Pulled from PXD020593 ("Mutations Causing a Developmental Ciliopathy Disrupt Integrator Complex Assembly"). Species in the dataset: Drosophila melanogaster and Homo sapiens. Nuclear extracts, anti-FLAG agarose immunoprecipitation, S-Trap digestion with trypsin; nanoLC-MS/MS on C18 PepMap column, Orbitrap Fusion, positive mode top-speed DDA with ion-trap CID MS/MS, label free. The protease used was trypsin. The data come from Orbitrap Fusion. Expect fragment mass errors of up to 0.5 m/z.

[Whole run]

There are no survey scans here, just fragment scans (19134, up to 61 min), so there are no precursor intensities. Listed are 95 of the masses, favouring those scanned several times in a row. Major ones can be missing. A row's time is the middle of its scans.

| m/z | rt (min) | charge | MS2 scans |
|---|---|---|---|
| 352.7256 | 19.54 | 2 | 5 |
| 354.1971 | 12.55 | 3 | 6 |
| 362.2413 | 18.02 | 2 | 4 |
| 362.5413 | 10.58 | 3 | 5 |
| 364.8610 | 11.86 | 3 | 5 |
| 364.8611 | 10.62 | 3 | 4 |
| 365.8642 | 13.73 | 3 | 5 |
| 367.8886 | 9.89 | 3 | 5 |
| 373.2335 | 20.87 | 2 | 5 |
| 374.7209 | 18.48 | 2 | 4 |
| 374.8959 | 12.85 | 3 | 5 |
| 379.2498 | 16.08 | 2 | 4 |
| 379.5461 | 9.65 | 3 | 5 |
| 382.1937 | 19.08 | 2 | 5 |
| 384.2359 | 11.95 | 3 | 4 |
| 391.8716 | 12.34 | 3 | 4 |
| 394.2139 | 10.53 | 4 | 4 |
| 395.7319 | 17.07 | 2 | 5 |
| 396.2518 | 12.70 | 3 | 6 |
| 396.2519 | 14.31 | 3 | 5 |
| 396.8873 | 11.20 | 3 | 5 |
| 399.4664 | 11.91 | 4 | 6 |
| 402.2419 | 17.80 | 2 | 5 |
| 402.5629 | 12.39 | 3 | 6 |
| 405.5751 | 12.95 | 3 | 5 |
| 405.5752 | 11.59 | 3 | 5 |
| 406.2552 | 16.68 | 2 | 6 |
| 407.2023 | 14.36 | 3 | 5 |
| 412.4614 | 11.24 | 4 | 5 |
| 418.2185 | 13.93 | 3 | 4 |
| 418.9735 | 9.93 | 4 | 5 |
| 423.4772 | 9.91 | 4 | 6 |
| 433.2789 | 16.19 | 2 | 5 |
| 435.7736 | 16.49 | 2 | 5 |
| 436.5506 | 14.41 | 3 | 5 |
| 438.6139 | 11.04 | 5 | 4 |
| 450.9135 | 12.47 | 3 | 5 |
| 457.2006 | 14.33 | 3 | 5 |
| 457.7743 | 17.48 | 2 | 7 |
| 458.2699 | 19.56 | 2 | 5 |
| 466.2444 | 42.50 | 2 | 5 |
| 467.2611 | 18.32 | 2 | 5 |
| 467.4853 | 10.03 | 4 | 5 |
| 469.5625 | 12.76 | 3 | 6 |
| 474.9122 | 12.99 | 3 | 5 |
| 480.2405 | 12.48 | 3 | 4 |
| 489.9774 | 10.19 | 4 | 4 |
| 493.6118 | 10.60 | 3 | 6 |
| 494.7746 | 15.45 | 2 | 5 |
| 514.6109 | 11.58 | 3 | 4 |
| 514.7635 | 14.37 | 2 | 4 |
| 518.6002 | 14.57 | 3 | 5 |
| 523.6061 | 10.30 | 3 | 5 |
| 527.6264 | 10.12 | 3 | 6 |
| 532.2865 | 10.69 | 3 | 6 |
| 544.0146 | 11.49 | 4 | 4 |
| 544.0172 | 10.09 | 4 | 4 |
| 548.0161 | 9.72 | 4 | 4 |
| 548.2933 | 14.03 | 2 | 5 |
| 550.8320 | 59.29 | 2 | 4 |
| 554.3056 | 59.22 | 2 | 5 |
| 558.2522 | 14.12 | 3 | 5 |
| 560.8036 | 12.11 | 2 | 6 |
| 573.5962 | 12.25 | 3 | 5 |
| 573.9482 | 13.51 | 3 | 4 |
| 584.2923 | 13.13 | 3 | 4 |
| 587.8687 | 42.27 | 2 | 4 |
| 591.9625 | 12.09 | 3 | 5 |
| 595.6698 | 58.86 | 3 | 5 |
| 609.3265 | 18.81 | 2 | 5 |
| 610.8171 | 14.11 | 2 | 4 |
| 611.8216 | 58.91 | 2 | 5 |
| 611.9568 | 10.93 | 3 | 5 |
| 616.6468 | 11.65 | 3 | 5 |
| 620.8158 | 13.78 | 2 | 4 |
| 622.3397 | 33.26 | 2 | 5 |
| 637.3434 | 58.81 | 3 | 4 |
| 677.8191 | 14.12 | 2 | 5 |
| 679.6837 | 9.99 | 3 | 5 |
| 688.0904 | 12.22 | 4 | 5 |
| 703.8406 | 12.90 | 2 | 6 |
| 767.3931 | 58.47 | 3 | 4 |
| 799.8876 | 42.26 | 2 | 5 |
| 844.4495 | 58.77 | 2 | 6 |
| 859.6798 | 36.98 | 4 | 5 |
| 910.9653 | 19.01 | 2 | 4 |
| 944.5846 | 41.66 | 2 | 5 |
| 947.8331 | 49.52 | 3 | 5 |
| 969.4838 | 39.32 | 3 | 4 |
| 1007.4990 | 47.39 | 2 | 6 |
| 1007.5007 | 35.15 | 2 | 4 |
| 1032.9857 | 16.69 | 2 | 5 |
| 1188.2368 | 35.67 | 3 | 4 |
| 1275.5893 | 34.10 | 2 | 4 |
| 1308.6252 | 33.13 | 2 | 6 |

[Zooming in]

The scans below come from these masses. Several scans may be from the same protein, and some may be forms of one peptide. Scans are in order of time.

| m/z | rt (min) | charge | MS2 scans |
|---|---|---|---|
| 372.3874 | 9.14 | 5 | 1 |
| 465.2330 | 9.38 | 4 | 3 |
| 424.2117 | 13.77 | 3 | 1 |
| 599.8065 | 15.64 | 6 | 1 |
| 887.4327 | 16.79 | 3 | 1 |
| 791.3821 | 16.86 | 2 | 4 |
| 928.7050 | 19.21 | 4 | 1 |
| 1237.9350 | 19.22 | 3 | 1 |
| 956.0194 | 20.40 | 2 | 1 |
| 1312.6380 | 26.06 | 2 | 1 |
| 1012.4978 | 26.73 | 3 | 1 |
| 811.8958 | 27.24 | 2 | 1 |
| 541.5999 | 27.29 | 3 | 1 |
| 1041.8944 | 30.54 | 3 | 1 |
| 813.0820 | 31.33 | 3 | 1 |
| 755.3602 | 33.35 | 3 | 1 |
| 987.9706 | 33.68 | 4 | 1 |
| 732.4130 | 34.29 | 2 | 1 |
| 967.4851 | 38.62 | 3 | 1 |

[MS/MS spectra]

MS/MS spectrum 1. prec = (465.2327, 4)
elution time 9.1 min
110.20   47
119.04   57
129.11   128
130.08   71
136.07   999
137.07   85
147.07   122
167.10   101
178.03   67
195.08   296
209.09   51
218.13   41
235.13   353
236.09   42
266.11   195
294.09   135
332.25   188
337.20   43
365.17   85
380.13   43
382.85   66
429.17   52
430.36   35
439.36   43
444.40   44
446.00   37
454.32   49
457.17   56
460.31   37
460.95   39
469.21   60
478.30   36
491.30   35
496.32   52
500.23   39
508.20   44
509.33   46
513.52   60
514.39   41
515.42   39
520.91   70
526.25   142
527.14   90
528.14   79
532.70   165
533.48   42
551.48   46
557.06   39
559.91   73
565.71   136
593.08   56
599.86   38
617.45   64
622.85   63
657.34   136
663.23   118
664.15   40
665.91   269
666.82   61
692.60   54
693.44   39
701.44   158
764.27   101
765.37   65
Ranking:
1. YVGHAPNQNLTHGHNAK (99%)
From: Paired amphipathic helix protein Sin3a (Sin3A, A0A0B4K765)
Peak labels: 136.07: imm. Y, 235.13: a(2), 665.91: y(12)(2+), 332.25: y(3) or y(6)(2+), 532.70: y(15)(3+), 701.44: y(13)(2+), 526.25: y(5), 129.11: y(1)-H2O, 147.07: y(1), 663.23: y(6), 764.27: y(7), 765.37: y(7)+i, 617.45: y(11)(2+), 469.21: y(4), 457.17: b(4), 496.32: y(9)(2+), 218.13: y(2), 664.15: y(6)+i, 491.30: b(9)(2+)

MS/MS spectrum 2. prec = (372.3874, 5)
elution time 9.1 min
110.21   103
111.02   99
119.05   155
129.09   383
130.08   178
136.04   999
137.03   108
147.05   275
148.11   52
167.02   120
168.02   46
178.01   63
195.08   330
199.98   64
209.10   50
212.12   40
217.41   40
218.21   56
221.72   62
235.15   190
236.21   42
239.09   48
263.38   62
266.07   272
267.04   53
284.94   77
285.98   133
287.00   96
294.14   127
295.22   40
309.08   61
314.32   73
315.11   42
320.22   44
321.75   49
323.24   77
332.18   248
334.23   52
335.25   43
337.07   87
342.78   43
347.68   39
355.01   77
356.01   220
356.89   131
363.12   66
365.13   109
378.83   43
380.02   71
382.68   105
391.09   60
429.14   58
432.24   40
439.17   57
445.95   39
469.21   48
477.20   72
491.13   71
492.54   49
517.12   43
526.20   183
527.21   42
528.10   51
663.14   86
The same neutral mass as scan 1, at another charge and at about the same time. Shared peaks include that scan's y(1), y(2), y(4), y(5) and y(6).
Ranking:
1. YVGHAPNQNLTHGHNAK (99%)
From: Paired amphipathic helix protein Sin3a (Sin3A, A0A0B4K765)
Peak labels: 136.04: imm. Y, 129.09: y(1)-H2O, 147.05: y(1), 332.18: y(3), 235.15: a(2) or y(4)(2+), 526.20: y(5), 382.68: y(7)(2+), 110.21: imm. H, 663.14: y(6), 218.21: y(2), 528.10: b(5), 469.21: y(4), 320.22: b(3), 527.21: y(5)+i

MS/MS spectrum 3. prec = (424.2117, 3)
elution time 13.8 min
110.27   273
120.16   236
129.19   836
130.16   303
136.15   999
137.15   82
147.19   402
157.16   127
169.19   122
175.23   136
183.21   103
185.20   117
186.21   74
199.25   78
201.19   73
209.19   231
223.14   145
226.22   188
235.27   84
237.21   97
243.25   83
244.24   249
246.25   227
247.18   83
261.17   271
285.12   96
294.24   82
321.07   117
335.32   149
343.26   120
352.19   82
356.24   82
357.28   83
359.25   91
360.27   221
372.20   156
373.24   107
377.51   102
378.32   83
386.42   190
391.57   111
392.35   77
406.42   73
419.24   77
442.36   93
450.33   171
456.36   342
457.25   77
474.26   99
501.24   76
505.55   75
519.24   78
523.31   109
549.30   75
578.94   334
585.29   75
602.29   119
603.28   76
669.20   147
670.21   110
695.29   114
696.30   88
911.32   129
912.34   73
Ranking:
1. YAHFQTYVNK (99%)
From: Paired amphipathic helix protein Sin3a (Sin3A, A0A0B4K765)
Peak labels: 136.15: imm. Y, 129.19: y(1)-H2O, 147.19: y(1), 456.36: b(7)(2+), 261.17: y(2), 120.16: imm. F, 360.27: y(3), 450.33: y(7)(2+), 372.20: b(3), 343.26: y(3)-NH3, 523.31: y(4), 235.27: b(2), 519.24: b(4), 501.24: b(4)-H2O

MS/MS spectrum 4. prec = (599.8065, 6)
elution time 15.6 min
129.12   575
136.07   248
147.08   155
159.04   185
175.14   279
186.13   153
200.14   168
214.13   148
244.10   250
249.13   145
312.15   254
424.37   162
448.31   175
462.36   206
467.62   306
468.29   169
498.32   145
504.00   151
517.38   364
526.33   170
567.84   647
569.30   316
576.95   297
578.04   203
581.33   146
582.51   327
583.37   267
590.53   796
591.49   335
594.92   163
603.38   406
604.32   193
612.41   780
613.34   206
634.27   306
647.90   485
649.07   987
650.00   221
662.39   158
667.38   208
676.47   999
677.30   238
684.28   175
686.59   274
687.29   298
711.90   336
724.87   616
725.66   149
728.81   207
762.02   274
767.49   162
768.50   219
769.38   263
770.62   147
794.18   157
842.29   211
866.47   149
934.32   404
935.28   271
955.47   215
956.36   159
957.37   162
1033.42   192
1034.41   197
Ranking:
1. GAGVGGHHHLAGTAAGANIGRPGVGASVMVSYDKEHR (99%)
From: Paired amphipathic helix protein Sin3a (Sin3A, A0A0B4K765)
Peak labels: 676.47: b(16)(2+), 649.07: y(18)(3+), 612.41: b(14)(2+), 724.87: y(20)(3+), 129.12: b(2), 647.90: b(15)(2+), 934.32: y(7), 569.30: y(4), 576.95: b(13)(2+), 175.14: y(1), 935.28: y(7)+i, 312.15: y(2), 136.07: imm. Y, 462.36: b(10)(2+), 1033.42: y(8), 684.28: y(5), 526.33: b(12)(2+), 767.49: y(22)(3+), 186.13: b(3), 866.47: y(16)(2+)

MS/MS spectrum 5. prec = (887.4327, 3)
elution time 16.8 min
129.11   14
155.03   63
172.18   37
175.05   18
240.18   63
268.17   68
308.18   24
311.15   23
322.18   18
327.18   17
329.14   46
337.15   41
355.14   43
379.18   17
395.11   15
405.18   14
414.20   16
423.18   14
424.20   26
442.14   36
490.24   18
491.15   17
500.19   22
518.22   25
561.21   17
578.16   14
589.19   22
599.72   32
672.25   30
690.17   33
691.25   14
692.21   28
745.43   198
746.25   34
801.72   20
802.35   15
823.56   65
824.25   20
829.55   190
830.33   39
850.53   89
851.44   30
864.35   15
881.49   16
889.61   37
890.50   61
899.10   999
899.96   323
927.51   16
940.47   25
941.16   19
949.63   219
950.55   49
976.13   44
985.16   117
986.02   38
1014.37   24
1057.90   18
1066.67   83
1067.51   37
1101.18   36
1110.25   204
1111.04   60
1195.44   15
Ranking:
1. SSPGISYATPPLPSGPHGQHNSGSATR (99%)
From: Paired amphipathic helix protein Sin3a (Sin3A, A0A0B4K765)
Peak labels: 899.10: y(18)(2+), 949.63: y(19)(2+), 1110.25: y(22)(2+), 745.43: y(15)(2+) or b(8)-H2O, 985.16: y(20)(2+) or b(20)(2+), 850.53: y(17)(2+), 1066.67: y(21)(2+), 1101.18: y(22)-H2O(2+), 442.14: b(5), 424.20: b(5)-H2O, 1014.37: y(10), 311.15: b(4)-H2O

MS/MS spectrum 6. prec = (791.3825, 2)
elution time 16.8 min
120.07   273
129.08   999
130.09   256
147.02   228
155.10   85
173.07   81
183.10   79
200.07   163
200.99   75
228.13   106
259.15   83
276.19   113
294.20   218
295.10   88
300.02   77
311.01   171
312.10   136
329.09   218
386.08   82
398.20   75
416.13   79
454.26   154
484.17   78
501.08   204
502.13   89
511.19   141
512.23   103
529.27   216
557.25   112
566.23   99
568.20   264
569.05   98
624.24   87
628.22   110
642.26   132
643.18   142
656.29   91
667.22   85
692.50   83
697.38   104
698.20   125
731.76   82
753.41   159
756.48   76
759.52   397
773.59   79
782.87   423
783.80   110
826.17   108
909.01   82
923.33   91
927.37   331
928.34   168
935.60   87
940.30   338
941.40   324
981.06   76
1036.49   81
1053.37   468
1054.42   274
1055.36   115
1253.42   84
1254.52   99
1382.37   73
Ranking:
1. KAESILNEENC(cam)FK (99%)
From: Paired amphipathic helix protein Sin3a (Sin3A, A0A0B4K765)
Peak labels: 129.08: y(1)-H2O, 1053.37: y(8), 940.30: y(7), 1054.42: y(8)+i, 120.07: imm. F, 568.20: y(4), 147.02: y(1), 294.20: y(2), 329.09: b(3), 529.27: b(5), 311.01: b(3)-H2O, 200.07: b(2), 454.26: y(3), 511.19: b(5)-H2O, 642.26: b(6), 276.19: y(2)-H2O, 826.17: y(6), 569.05: y(4)+i, 923.33: y(7)-NH3, 624.24: b(6)-H2O, 1253.42: y(10), 416.13: b(4), 183.10: b(2)-NH3, 756.48: b(7), 398.20: b(4)-H2O

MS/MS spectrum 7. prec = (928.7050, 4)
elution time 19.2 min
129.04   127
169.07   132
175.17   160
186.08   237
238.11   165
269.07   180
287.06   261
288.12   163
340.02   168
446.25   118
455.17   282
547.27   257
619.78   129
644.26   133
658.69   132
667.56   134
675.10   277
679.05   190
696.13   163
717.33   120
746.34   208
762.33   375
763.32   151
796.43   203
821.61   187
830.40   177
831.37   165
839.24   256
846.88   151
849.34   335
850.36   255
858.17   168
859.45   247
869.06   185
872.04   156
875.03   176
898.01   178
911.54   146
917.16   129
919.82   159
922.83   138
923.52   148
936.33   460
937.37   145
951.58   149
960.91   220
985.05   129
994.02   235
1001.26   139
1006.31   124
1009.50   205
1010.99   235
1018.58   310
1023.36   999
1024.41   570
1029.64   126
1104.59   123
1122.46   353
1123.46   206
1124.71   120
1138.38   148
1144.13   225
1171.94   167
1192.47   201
Ranking:
1. ANTADGANTVQIHVTGGGAANNPASAQTVSSSSQTGTIR (90%)
From: Paired amphipathic helix protein Sin3a (Sin3A, A0A0B4K765)
Peak labels: 1023.36: y(10), 936.33: y(9), 762.33: y(7), 1122.46: y(11), 849.34: y(8), 287.06: b(3), 547.27: y(5), 859.45: b(19)-H2O(2+), 186.08: b(2), 960.91: b(21)(2+), 1123.46: y(11)+i, 269.07: b(3)-H2O, 1171.94: b(26)-H2O(2+), 288.12: y(2), 175.17: y(1), 763.32: y(7)+i, 937.37: y(9)+i, 446.25: y(4)

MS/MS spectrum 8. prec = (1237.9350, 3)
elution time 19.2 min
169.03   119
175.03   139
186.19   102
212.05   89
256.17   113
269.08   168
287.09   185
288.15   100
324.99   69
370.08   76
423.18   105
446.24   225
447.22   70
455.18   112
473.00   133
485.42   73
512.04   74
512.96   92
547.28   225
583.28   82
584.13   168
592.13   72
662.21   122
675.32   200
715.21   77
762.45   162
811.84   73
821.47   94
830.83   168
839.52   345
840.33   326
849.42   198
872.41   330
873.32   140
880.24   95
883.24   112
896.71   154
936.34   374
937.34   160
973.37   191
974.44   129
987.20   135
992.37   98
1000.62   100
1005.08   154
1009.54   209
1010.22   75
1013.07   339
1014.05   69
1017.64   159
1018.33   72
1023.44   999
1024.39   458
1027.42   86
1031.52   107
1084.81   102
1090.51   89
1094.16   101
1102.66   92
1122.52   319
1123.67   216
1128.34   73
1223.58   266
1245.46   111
The same neutral mass as scan 7, at another charge and at about the same time. Recurring here: that scan's y(2), y(4), y(5), y(7), y(8), y(9), y(10) and y(11).
Ranking:
1. ANTADGANTVQIHVTGGGAANNPASAQTVSSSSQTGTIR (90%)
From: Paired amphipathic helix protein Sin3a (Sin3A, A0A0B4K765)
Peak labels: 1023.44: y(10), 1024.39: y(10)+i, 936.34: y(9), 839.52: y(17)(2+), 1122.52: y(11), 1223.58: y(12), 446.24: y(4), 547.28: y(5), 1123.67: y(11)+i, 675.32: y(6), 849.42: y(8), 287.09: b(3), 269.08: b(3)-H2O, 584.13: b(7)-NH3, 762.45: y(7), 937.34: y(9)+i, 175.03: y(1), 169.03: b(2)-NH3, 455.18: b(5)-H2O, 1245.46: b(27)(2+), 288.15: y(2), 583.28: b(7)-H2O, 715.21: b(8), 1018.33: b(22)(2+), 447.22: y(4)+i

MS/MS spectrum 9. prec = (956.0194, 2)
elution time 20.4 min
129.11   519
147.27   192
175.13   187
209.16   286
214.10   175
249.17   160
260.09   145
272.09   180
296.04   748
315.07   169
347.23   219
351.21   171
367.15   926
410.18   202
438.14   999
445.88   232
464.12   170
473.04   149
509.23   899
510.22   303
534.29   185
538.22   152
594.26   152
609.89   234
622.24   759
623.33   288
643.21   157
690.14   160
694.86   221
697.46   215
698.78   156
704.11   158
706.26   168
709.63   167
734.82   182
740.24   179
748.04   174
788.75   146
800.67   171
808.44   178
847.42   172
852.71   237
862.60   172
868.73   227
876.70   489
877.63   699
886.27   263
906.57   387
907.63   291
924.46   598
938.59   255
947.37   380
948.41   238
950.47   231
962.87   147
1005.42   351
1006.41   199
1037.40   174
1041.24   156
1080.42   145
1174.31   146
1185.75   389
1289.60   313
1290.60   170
Ranking:
1. SAHAAAIGNLSAVNTSVSIK (99%)
From: Paired amphipathic helix protein Sin3a (Sin3A, A0A0B4K765)
Peak labels: 438.14: b(5), 367.15: b(4), 509.23: b(6), 622.24: b(7), 296.04: b(3), 129.11: y(1)-H2O, 906.57: b(10), 947.37: prec-H2O(2+), 1005.42: y(10), 1289.60: y(13), 510.22: b(6)+i, 623.33: b(7)+i, 347.23: y(3), 410.18: a(5), 1006.41: y(10)+i, 147.27: y(1), 808.44: y(17)(2+), 847.42: y(8), 1290.60: y(13)+i, 594.26: a(7), 260.09: y(2)

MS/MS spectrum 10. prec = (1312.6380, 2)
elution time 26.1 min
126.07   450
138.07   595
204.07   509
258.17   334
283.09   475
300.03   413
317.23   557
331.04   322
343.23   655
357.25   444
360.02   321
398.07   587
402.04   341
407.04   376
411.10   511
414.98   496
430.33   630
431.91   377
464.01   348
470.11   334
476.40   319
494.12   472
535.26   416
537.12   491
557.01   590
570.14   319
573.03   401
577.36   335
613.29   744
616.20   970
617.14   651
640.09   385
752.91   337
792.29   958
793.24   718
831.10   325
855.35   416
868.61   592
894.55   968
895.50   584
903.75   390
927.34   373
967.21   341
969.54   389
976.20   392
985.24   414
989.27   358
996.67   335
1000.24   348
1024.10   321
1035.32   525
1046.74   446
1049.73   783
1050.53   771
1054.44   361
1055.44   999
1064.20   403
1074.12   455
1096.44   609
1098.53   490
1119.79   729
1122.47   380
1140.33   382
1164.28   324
Ranking:
1. WLQQHVSEQQQQNC(cam)VDWLLGK (90%)
From: Paired amphipathic helix protein Sin3a (Sin3A, A0A0B4K765)
Peak labels: 616.20: y(5), 792.29: b(6), 430.33: y(4), 317.23: y(3), 204.07: y(2), 300.03: b(2)

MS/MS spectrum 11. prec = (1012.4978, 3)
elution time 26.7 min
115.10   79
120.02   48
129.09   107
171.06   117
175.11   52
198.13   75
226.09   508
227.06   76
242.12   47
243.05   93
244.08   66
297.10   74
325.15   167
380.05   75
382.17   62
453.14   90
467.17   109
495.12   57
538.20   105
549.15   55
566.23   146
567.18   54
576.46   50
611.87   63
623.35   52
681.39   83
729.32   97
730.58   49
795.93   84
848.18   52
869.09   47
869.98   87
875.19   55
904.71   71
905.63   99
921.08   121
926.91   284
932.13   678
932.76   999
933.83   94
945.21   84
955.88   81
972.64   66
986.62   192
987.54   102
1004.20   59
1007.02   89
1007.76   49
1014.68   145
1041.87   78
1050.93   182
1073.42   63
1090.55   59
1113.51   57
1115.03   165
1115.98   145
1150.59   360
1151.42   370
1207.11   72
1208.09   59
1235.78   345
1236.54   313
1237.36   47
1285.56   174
Ranking:
1. LGAPQVGLAEQYAFNDRDEISTNISNGR (99%)
From: Paired amphipathic helix protein Sin3a (Sin3A, A0A0B4K765)
Peak labels: 932.13: y(25)(3+), 1150.59: y(20)(2+), 1235.78: y(22)(2+), 986.62: y(17)(2+), 1050.93: y(18)(2+), 1285.56: y(23)(2+), 1115.03: y(19)(2+), 566.23: b(6), 171.06: b(2), 467.17: b(5), 538.20: a(6), 795.93: y(14)(2+), 681.39: y(12)(2+), 955.88: y(26)(3+), 1207.11: y(21)(2+), 1073.42: y(10)-NH3, 1090.55: y(10), 549.15: b(6)-NH3, 567.18: b(6)+i, 848.18: y(8), 623.35: b(7), 175.11: y(1), 120.02: imm. F, 242.12: b(3)

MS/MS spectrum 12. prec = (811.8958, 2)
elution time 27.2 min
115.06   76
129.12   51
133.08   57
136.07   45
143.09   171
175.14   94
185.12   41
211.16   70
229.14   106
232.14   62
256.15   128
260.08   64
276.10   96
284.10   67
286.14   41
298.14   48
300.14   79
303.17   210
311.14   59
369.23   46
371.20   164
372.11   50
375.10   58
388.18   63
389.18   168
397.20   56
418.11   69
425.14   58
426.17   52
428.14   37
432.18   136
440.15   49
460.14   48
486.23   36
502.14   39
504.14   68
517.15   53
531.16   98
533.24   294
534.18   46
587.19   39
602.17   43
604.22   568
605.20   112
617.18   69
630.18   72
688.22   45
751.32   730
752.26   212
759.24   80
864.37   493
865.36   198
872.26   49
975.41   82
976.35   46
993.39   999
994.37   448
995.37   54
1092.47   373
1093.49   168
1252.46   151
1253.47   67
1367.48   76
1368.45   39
Ranking:
1. AALDC(cam)VELFATEQR (99%)
From: Paired amphipathic helix protein Sin3a (Sin3A, A0A0B4K765)
Peak labels: 993.39: y(8), 751.32: y(6), 604.22: y(5), 864.37: y(7), 994.37: y(8)+i, 1092.47: y(9), 533.24: y(4), 752.26: y(6)+i, 303.17: y(2), 865.36: y(7)+i, 143.09: b(2), 1093.49: y(9)+i, 371.20: b(4), 1252.46: y(10), 432.18: y(3), 256.15: b(3), 605.20: y(5)+i, 531.16: b(5), 175.14: y(1), 975.41: y(8)-H2O, 759.24: b(7), 1367.48: y(11), 115.06: a(2), 630.18: b(6), 1253.47: y(10)+i, 372.11: b(4)+i, 872.26: b(8), 534.18: y(4)+i, 602.17: a(6), 286.14: y(2)-NH3, 1368.45: y(11)+i, 587.19: y(5)-NH3

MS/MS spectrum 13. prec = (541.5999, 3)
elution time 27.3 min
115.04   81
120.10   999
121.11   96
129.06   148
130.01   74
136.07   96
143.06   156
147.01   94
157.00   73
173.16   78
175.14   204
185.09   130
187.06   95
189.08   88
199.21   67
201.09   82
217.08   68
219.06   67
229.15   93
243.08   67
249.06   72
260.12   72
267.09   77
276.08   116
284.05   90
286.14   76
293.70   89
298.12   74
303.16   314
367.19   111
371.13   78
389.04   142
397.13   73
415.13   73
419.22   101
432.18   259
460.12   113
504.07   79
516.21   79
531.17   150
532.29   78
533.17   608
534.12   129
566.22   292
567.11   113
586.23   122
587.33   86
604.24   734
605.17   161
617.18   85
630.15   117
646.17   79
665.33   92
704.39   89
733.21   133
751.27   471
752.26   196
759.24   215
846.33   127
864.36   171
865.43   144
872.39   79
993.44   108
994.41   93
The same neutral mass as scan 12, in a different charge state and at about the same time. Shared peaks include that scan's y(1), y(2), y(3), y(4), y(5), y(6), y(7) and y(8).
Ranking:
1. AALDC(cam)VELFATEQR (99%)
From: Paired amphipathic helix protein Sin3a (Sin3A, A0A0B4K765)
Peak labels: 120.10: imm. F, 604.24: y(5), 533.17: y(4), 751.27: y(6), 303.16: y(2), 432.18: y(3), 759.24: b(7), 175.14: y(1), 752.26: y(6)+i, 864.36: y(7), 605.17: y(5)+i, 143.06: b(2), 531.17: b(5), 534.12: y(4)+i, 586.23: y(5)-H2O, 630.15: b(6), 993.44: y(8), 115.04: a(2), 516.21: y(4)-NH3, 872.39: b(8), 371.13: b(4), 267.09: y(4)(2+), 286.14: y(2)-NH3, 157.00: y(1)-H2O, 415.13: y(3)-NH3

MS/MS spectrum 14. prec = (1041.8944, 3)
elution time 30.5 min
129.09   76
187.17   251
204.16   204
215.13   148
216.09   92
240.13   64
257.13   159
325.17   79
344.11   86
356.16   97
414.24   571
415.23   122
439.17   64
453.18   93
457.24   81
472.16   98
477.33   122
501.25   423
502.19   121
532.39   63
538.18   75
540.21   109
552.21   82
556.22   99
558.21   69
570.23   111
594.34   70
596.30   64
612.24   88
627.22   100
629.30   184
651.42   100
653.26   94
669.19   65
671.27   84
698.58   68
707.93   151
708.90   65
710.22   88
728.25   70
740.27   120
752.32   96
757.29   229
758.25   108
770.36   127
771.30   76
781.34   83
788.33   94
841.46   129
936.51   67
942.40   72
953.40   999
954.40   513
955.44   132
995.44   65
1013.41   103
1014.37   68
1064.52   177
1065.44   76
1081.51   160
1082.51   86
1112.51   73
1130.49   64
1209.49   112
Ranking:
1. TISGTQTVATAVGNLATISQQQPVQQSPLGK (90%)
From: Paired amphipathic helix protein Sin3a (Sin3A, A0A0B4K765)
Peak labels: 953.40: y(9), 414.24: y(4), 954.40: y(9)+i, 501.25: y(5), 757.29: y(7), 204.16: y(2), 629.30: y(6), 1064.52: y(10)-NH3, 1081.51: y(10), 707.93: b(15)(2+), 215.13: b(2), 841.46: b(18)-H2O(2+) or b(9)-H2O, 770.36: b(8)-H2O, 477.33: y(9)(2+), 415.23: y(4)+i, 502.19: y(5)+i, 740.27: y(7)-NH3, 570.23: b(6)-H2O, 758.25: y(7)+i, 651.42: b(14)(2+), 788.33: b(8), 612.24: y(6)-NH3, 671.27: b(7)-H2O, 129.09: y(1)-H2O, 1065.44: y(10)-NH3+i, 1112.51: b(12)-H2O, 942.40: b(10)-H2O, 594.34: b(13)(2+), 936.51: y(9)-NH3, 1130.49: b(12)

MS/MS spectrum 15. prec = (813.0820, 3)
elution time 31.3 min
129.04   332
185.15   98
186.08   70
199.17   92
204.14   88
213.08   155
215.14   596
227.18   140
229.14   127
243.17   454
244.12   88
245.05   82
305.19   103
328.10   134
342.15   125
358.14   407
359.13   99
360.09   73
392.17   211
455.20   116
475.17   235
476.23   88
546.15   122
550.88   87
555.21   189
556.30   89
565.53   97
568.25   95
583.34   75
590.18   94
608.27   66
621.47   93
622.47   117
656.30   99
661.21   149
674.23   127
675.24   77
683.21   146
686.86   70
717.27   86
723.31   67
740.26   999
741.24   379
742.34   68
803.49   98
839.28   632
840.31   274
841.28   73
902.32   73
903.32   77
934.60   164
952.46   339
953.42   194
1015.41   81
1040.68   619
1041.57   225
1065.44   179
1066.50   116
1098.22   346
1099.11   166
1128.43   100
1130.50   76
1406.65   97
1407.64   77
Ranking:
1. LEDPDFDAKPMILLVGQYSTGK (99%)
From: AT21416p (Past1, Q8T8W3)
Peak labels: 740.26: y(7), 839.28: y(8), 1040.68: y(19)(2+), 215.14: a(2), 243.17: b(2), 358.14: b(3), 741.24: y(7)+i, 1098.22: y(20)(2+), 952.46: y(9), 129.04: y(1)-H2O, 840.31: y(8)+i, 392.17: y(4), 953.42: y(9)+i, 555.21: y(5), 1065.44: y(10), 934.60: y(17)(2+), 683.21: y(6), 342.15: y(6)(2+), 1066.50: y(10)+i, 455.20: b(4), 305.19: y(3), 1128.43: b(10), 359.13: b(3)+i, 803.49: y(15)(2+), 1406.65: y(13), 590.18: y(11)(2+), 556.30: y(5)+i, 204.14: y(2), 717.27: b(6), 903.32: b(8), 1407.64: y(13)+i, 686.86: b(12)(2+), 723.31: y(7)-NH3

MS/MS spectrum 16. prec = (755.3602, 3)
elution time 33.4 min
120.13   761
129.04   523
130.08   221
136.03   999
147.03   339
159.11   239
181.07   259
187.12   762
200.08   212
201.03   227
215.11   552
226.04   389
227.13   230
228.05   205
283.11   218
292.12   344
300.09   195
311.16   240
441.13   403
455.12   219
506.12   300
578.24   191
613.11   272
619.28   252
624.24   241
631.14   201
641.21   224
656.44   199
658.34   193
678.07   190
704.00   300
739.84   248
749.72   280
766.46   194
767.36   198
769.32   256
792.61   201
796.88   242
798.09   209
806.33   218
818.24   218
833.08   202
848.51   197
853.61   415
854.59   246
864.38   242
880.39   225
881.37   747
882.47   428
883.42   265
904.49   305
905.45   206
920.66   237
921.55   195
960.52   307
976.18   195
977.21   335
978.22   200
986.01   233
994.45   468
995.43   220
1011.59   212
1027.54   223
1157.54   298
Ranking:
1. YQYADQPQIYNNFLDIMK (99%)
From: Paired amphipathic helix protein Sin3a (Sin3A, A0A0B4K765)
Peak labels: 136.03: imm. Y, 120.13: imm. F, 129.04: y(1)-H2O, 994.45: y(8), 292.12: b(2), 147.03: y(1), 506.12: y(4), 1157.54: y(9), 769.32: b(6), 619.28: y(5), 624.24: b(5)-NH3, 880.39: y(7), 641.21: b(5), 995.43: y(8)+i, 455.12: b(3), 766.46: y(6)

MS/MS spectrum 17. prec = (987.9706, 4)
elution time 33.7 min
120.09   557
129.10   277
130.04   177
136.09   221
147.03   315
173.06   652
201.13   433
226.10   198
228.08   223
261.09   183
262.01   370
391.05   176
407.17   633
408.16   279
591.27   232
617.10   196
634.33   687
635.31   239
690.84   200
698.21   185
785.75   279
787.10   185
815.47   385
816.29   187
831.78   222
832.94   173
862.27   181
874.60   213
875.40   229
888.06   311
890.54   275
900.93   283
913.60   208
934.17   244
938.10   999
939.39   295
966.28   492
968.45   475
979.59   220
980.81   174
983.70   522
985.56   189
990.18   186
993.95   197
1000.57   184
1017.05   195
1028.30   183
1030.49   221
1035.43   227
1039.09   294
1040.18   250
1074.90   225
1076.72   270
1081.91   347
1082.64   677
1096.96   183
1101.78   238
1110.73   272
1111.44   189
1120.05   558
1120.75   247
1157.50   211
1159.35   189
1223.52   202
Ranking:
1. SLFNEIETLYDERHDQEDDAMEPFGPHLVLPYK selected as M+1 (98%)
From: Paired amphipathic helix protein Sin3a (Sin3A, A0A0B4K765)
Peak labels: 634.33: y(11)(2+), 173.06: a(2), 407.17: y(3), 1120.05: y(28)(3+), 120.09: imm. F, 966.28: y(8), 201.13: b(2), 147.03: y(1), 129.10: y(1)-H2O, 1110.73: b(28)(3+), 591.27: b(5), 136.09: imm. Y, 1030.49: b(9)-NH3, 979.59: y(17)(2+), 874.60: b(14)(2+), 913.60: y(23)(3+)

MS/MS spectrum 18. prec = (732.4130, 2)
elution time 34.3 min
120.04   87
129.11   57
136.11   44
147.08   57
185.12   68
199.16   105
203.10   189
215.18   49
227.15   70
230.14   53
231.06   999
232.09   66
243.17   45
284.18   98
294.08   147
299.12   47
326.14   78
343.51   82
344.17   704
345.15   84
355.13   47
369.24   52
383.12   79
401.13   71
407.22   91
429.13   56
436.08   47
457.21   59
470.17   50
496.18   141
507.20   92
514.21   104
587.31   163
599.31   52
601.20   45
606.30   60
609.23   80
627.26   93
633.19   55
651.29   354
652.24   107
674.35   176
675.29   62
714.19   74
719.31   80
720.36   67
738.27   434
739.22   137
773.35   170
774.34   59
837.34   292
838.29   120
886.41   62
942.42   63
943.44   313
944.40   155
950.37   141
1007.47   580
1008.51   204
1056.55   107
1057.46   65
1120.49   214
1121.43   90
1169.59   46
Ranking:
1. TELLGLVSPFLM(ox)K (99%)
From: Paired amphipathic helix protein Sin3a (Sin3A, A0A0B4K765)
Peak labels: 231.06: b(2), 344.17: b(3), 1007.47: y(9), 738.27: y(6), 651.29: y(5), 837.34: y(7), 1120.49: y(10), 1008.51: y(9)+i, 203.10: a(2), 294.08: y(2), 496.18: b(5)-H2O, 950.37: y(8), 739.22: y(6)+i, 838.29: y(7)+i, 652.24: y(5)+i, 514.21: b(5), 627.26: b(6), 407.22: y(3), 1121.43: y(10)+i, 120.04: imm. F, 609.23: b(6)-H2O, 326.14: b(3)-H2O, 457.21: b(4), 147.08: y(1), 129.11: y(1)-H2O, 429.13: a(4), 633.19: y(5)-H2O, 599.31: a(6)

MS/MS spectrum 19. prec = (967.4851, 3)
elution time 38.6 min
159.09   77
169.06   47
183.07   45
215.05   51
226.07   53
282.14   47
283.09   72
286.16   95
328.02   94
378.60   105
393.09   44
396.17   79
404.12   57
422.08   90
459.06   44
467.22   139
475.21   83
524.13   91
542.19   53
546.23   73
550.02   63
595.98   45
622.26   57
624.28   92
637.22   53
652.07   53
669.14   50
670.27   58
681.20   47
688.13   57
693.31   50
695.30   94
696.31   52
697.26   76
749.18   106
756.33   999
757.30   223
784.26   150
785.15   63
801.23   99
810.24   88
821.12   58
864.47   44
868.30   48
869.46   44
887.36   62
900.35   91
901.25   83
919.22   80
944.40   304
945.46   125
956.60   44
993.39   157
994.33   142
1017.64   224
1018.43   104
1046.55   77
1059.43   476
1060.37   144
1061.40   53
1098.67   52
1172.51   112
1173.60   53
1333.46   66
Ranking:
1. WFTDFLGPPSGQPAGGLIDGMPLAATQR (99%)
From: Paired amphipathic helix protein Sin3a (Sin3A, A0A0B4K765)
Peak labels: 756.33: y(7), 1059.43: y(10), 944.40: y(9), 1017.64: y(21)(2+), 757.30: y(7)+i, 784.26: y(16)(2+), 1060.37: y(10)+i, 945.46: y(9)+i, 1172.51: y(11), 378.60: y(7)(2+), 286.16: y(2)-NH3, 810.24: b(6), 475.21: y(4), 697.26: b(5), 546.23: y(5), 1333.46: b(12), 550.02: b(4), 887.36: y(8), 404.12: y(3), 1173.60: y(11)+i

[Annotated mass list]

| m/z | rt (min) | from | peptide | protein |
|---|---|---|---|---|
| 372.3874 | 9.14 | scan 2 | YVGHAPNQNLTHGHNAK | Sin3A |
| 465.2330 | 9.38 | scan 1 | YVGHAPNQNLTHGHNAK | Sin3A |
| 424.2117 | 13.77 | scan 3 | YAHFQTYVNK | Sin3A |
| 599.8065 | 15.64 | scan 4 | GAGVGGHHHLAGTAAGANIGRPGVGASVMVSYDKEHR | Sin3A |
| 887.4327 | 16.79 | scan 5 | SSPGISYATPPLPSGPHGQHNSGSATR | Sin3A |
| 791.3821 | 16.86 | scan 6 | KAESILNEENC(cam)FK | Sin3A |
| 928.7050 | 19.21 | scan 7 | ANTADGANTVQIHVTGGGAANNPASAQTVSSSSQTGTIR | Sin3A |
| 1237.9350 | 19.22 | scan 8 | ANTADGANTVQIHVTGGGAANNPASAQTVSSSSQTGTIR | Sin3A |
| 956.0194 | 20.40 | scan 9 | SAHAAAIGNLSAVNTSVSIK | Sin3A |
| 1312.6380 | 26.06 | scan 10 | WLQQHVSEQQQQNC(cam)VDWLLGK | Sin3A |
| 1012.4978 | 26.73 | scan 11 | LGAPQVGLAEQYAFNDRDEISTNISNGR | Sin3A |
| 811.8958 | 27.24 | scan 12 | AALDC(cam)VELFATEQR | Sin3A |
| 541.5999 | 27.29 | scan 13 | AALDC(cam)VELFATEQR | Sin3A |
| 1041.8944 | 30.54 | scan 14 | TISGTQTVATAVGNLATISQQQPVQQSPLGK | Sin3A |
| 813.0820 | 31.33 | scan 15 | LEDPDFDAKPMILLVGQYSTGK | Past1 |
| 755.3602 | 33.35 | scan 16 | YQYADQPQIYNNFLDIMK | Sin3A |
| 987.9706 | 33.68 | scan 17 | SLFNEIETLYDERHDQEDDAMEPFGPHLVLPYK selected as M+1 | Sin3A |
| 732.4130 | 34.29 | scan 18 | TELLGLVSPFLM(ox)K | Sin3A |
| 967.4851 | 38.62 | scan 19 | WFTDFLGPPSGQPAGGLIDGMPLAATQR | Sin3A |

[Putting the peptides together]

- Scans 1, 2, 3, 4, 5, 6, 7, 8, 9, 10, 11, 12, 13, 14, 16, 17, 18 and 19: 15 peptides of Paired amphipathic helix protein Sin3a (Sin3A, A0A0B4K765). These scans cover residues 167-205, 208-238, 284-301, 708-727, 769-805, 813-829, 854-880, 956-968, 975-1002, 1235-1267, 1622-1635, 1659-1671, 1844-1871 and 1902-1932 of its 2066 residues.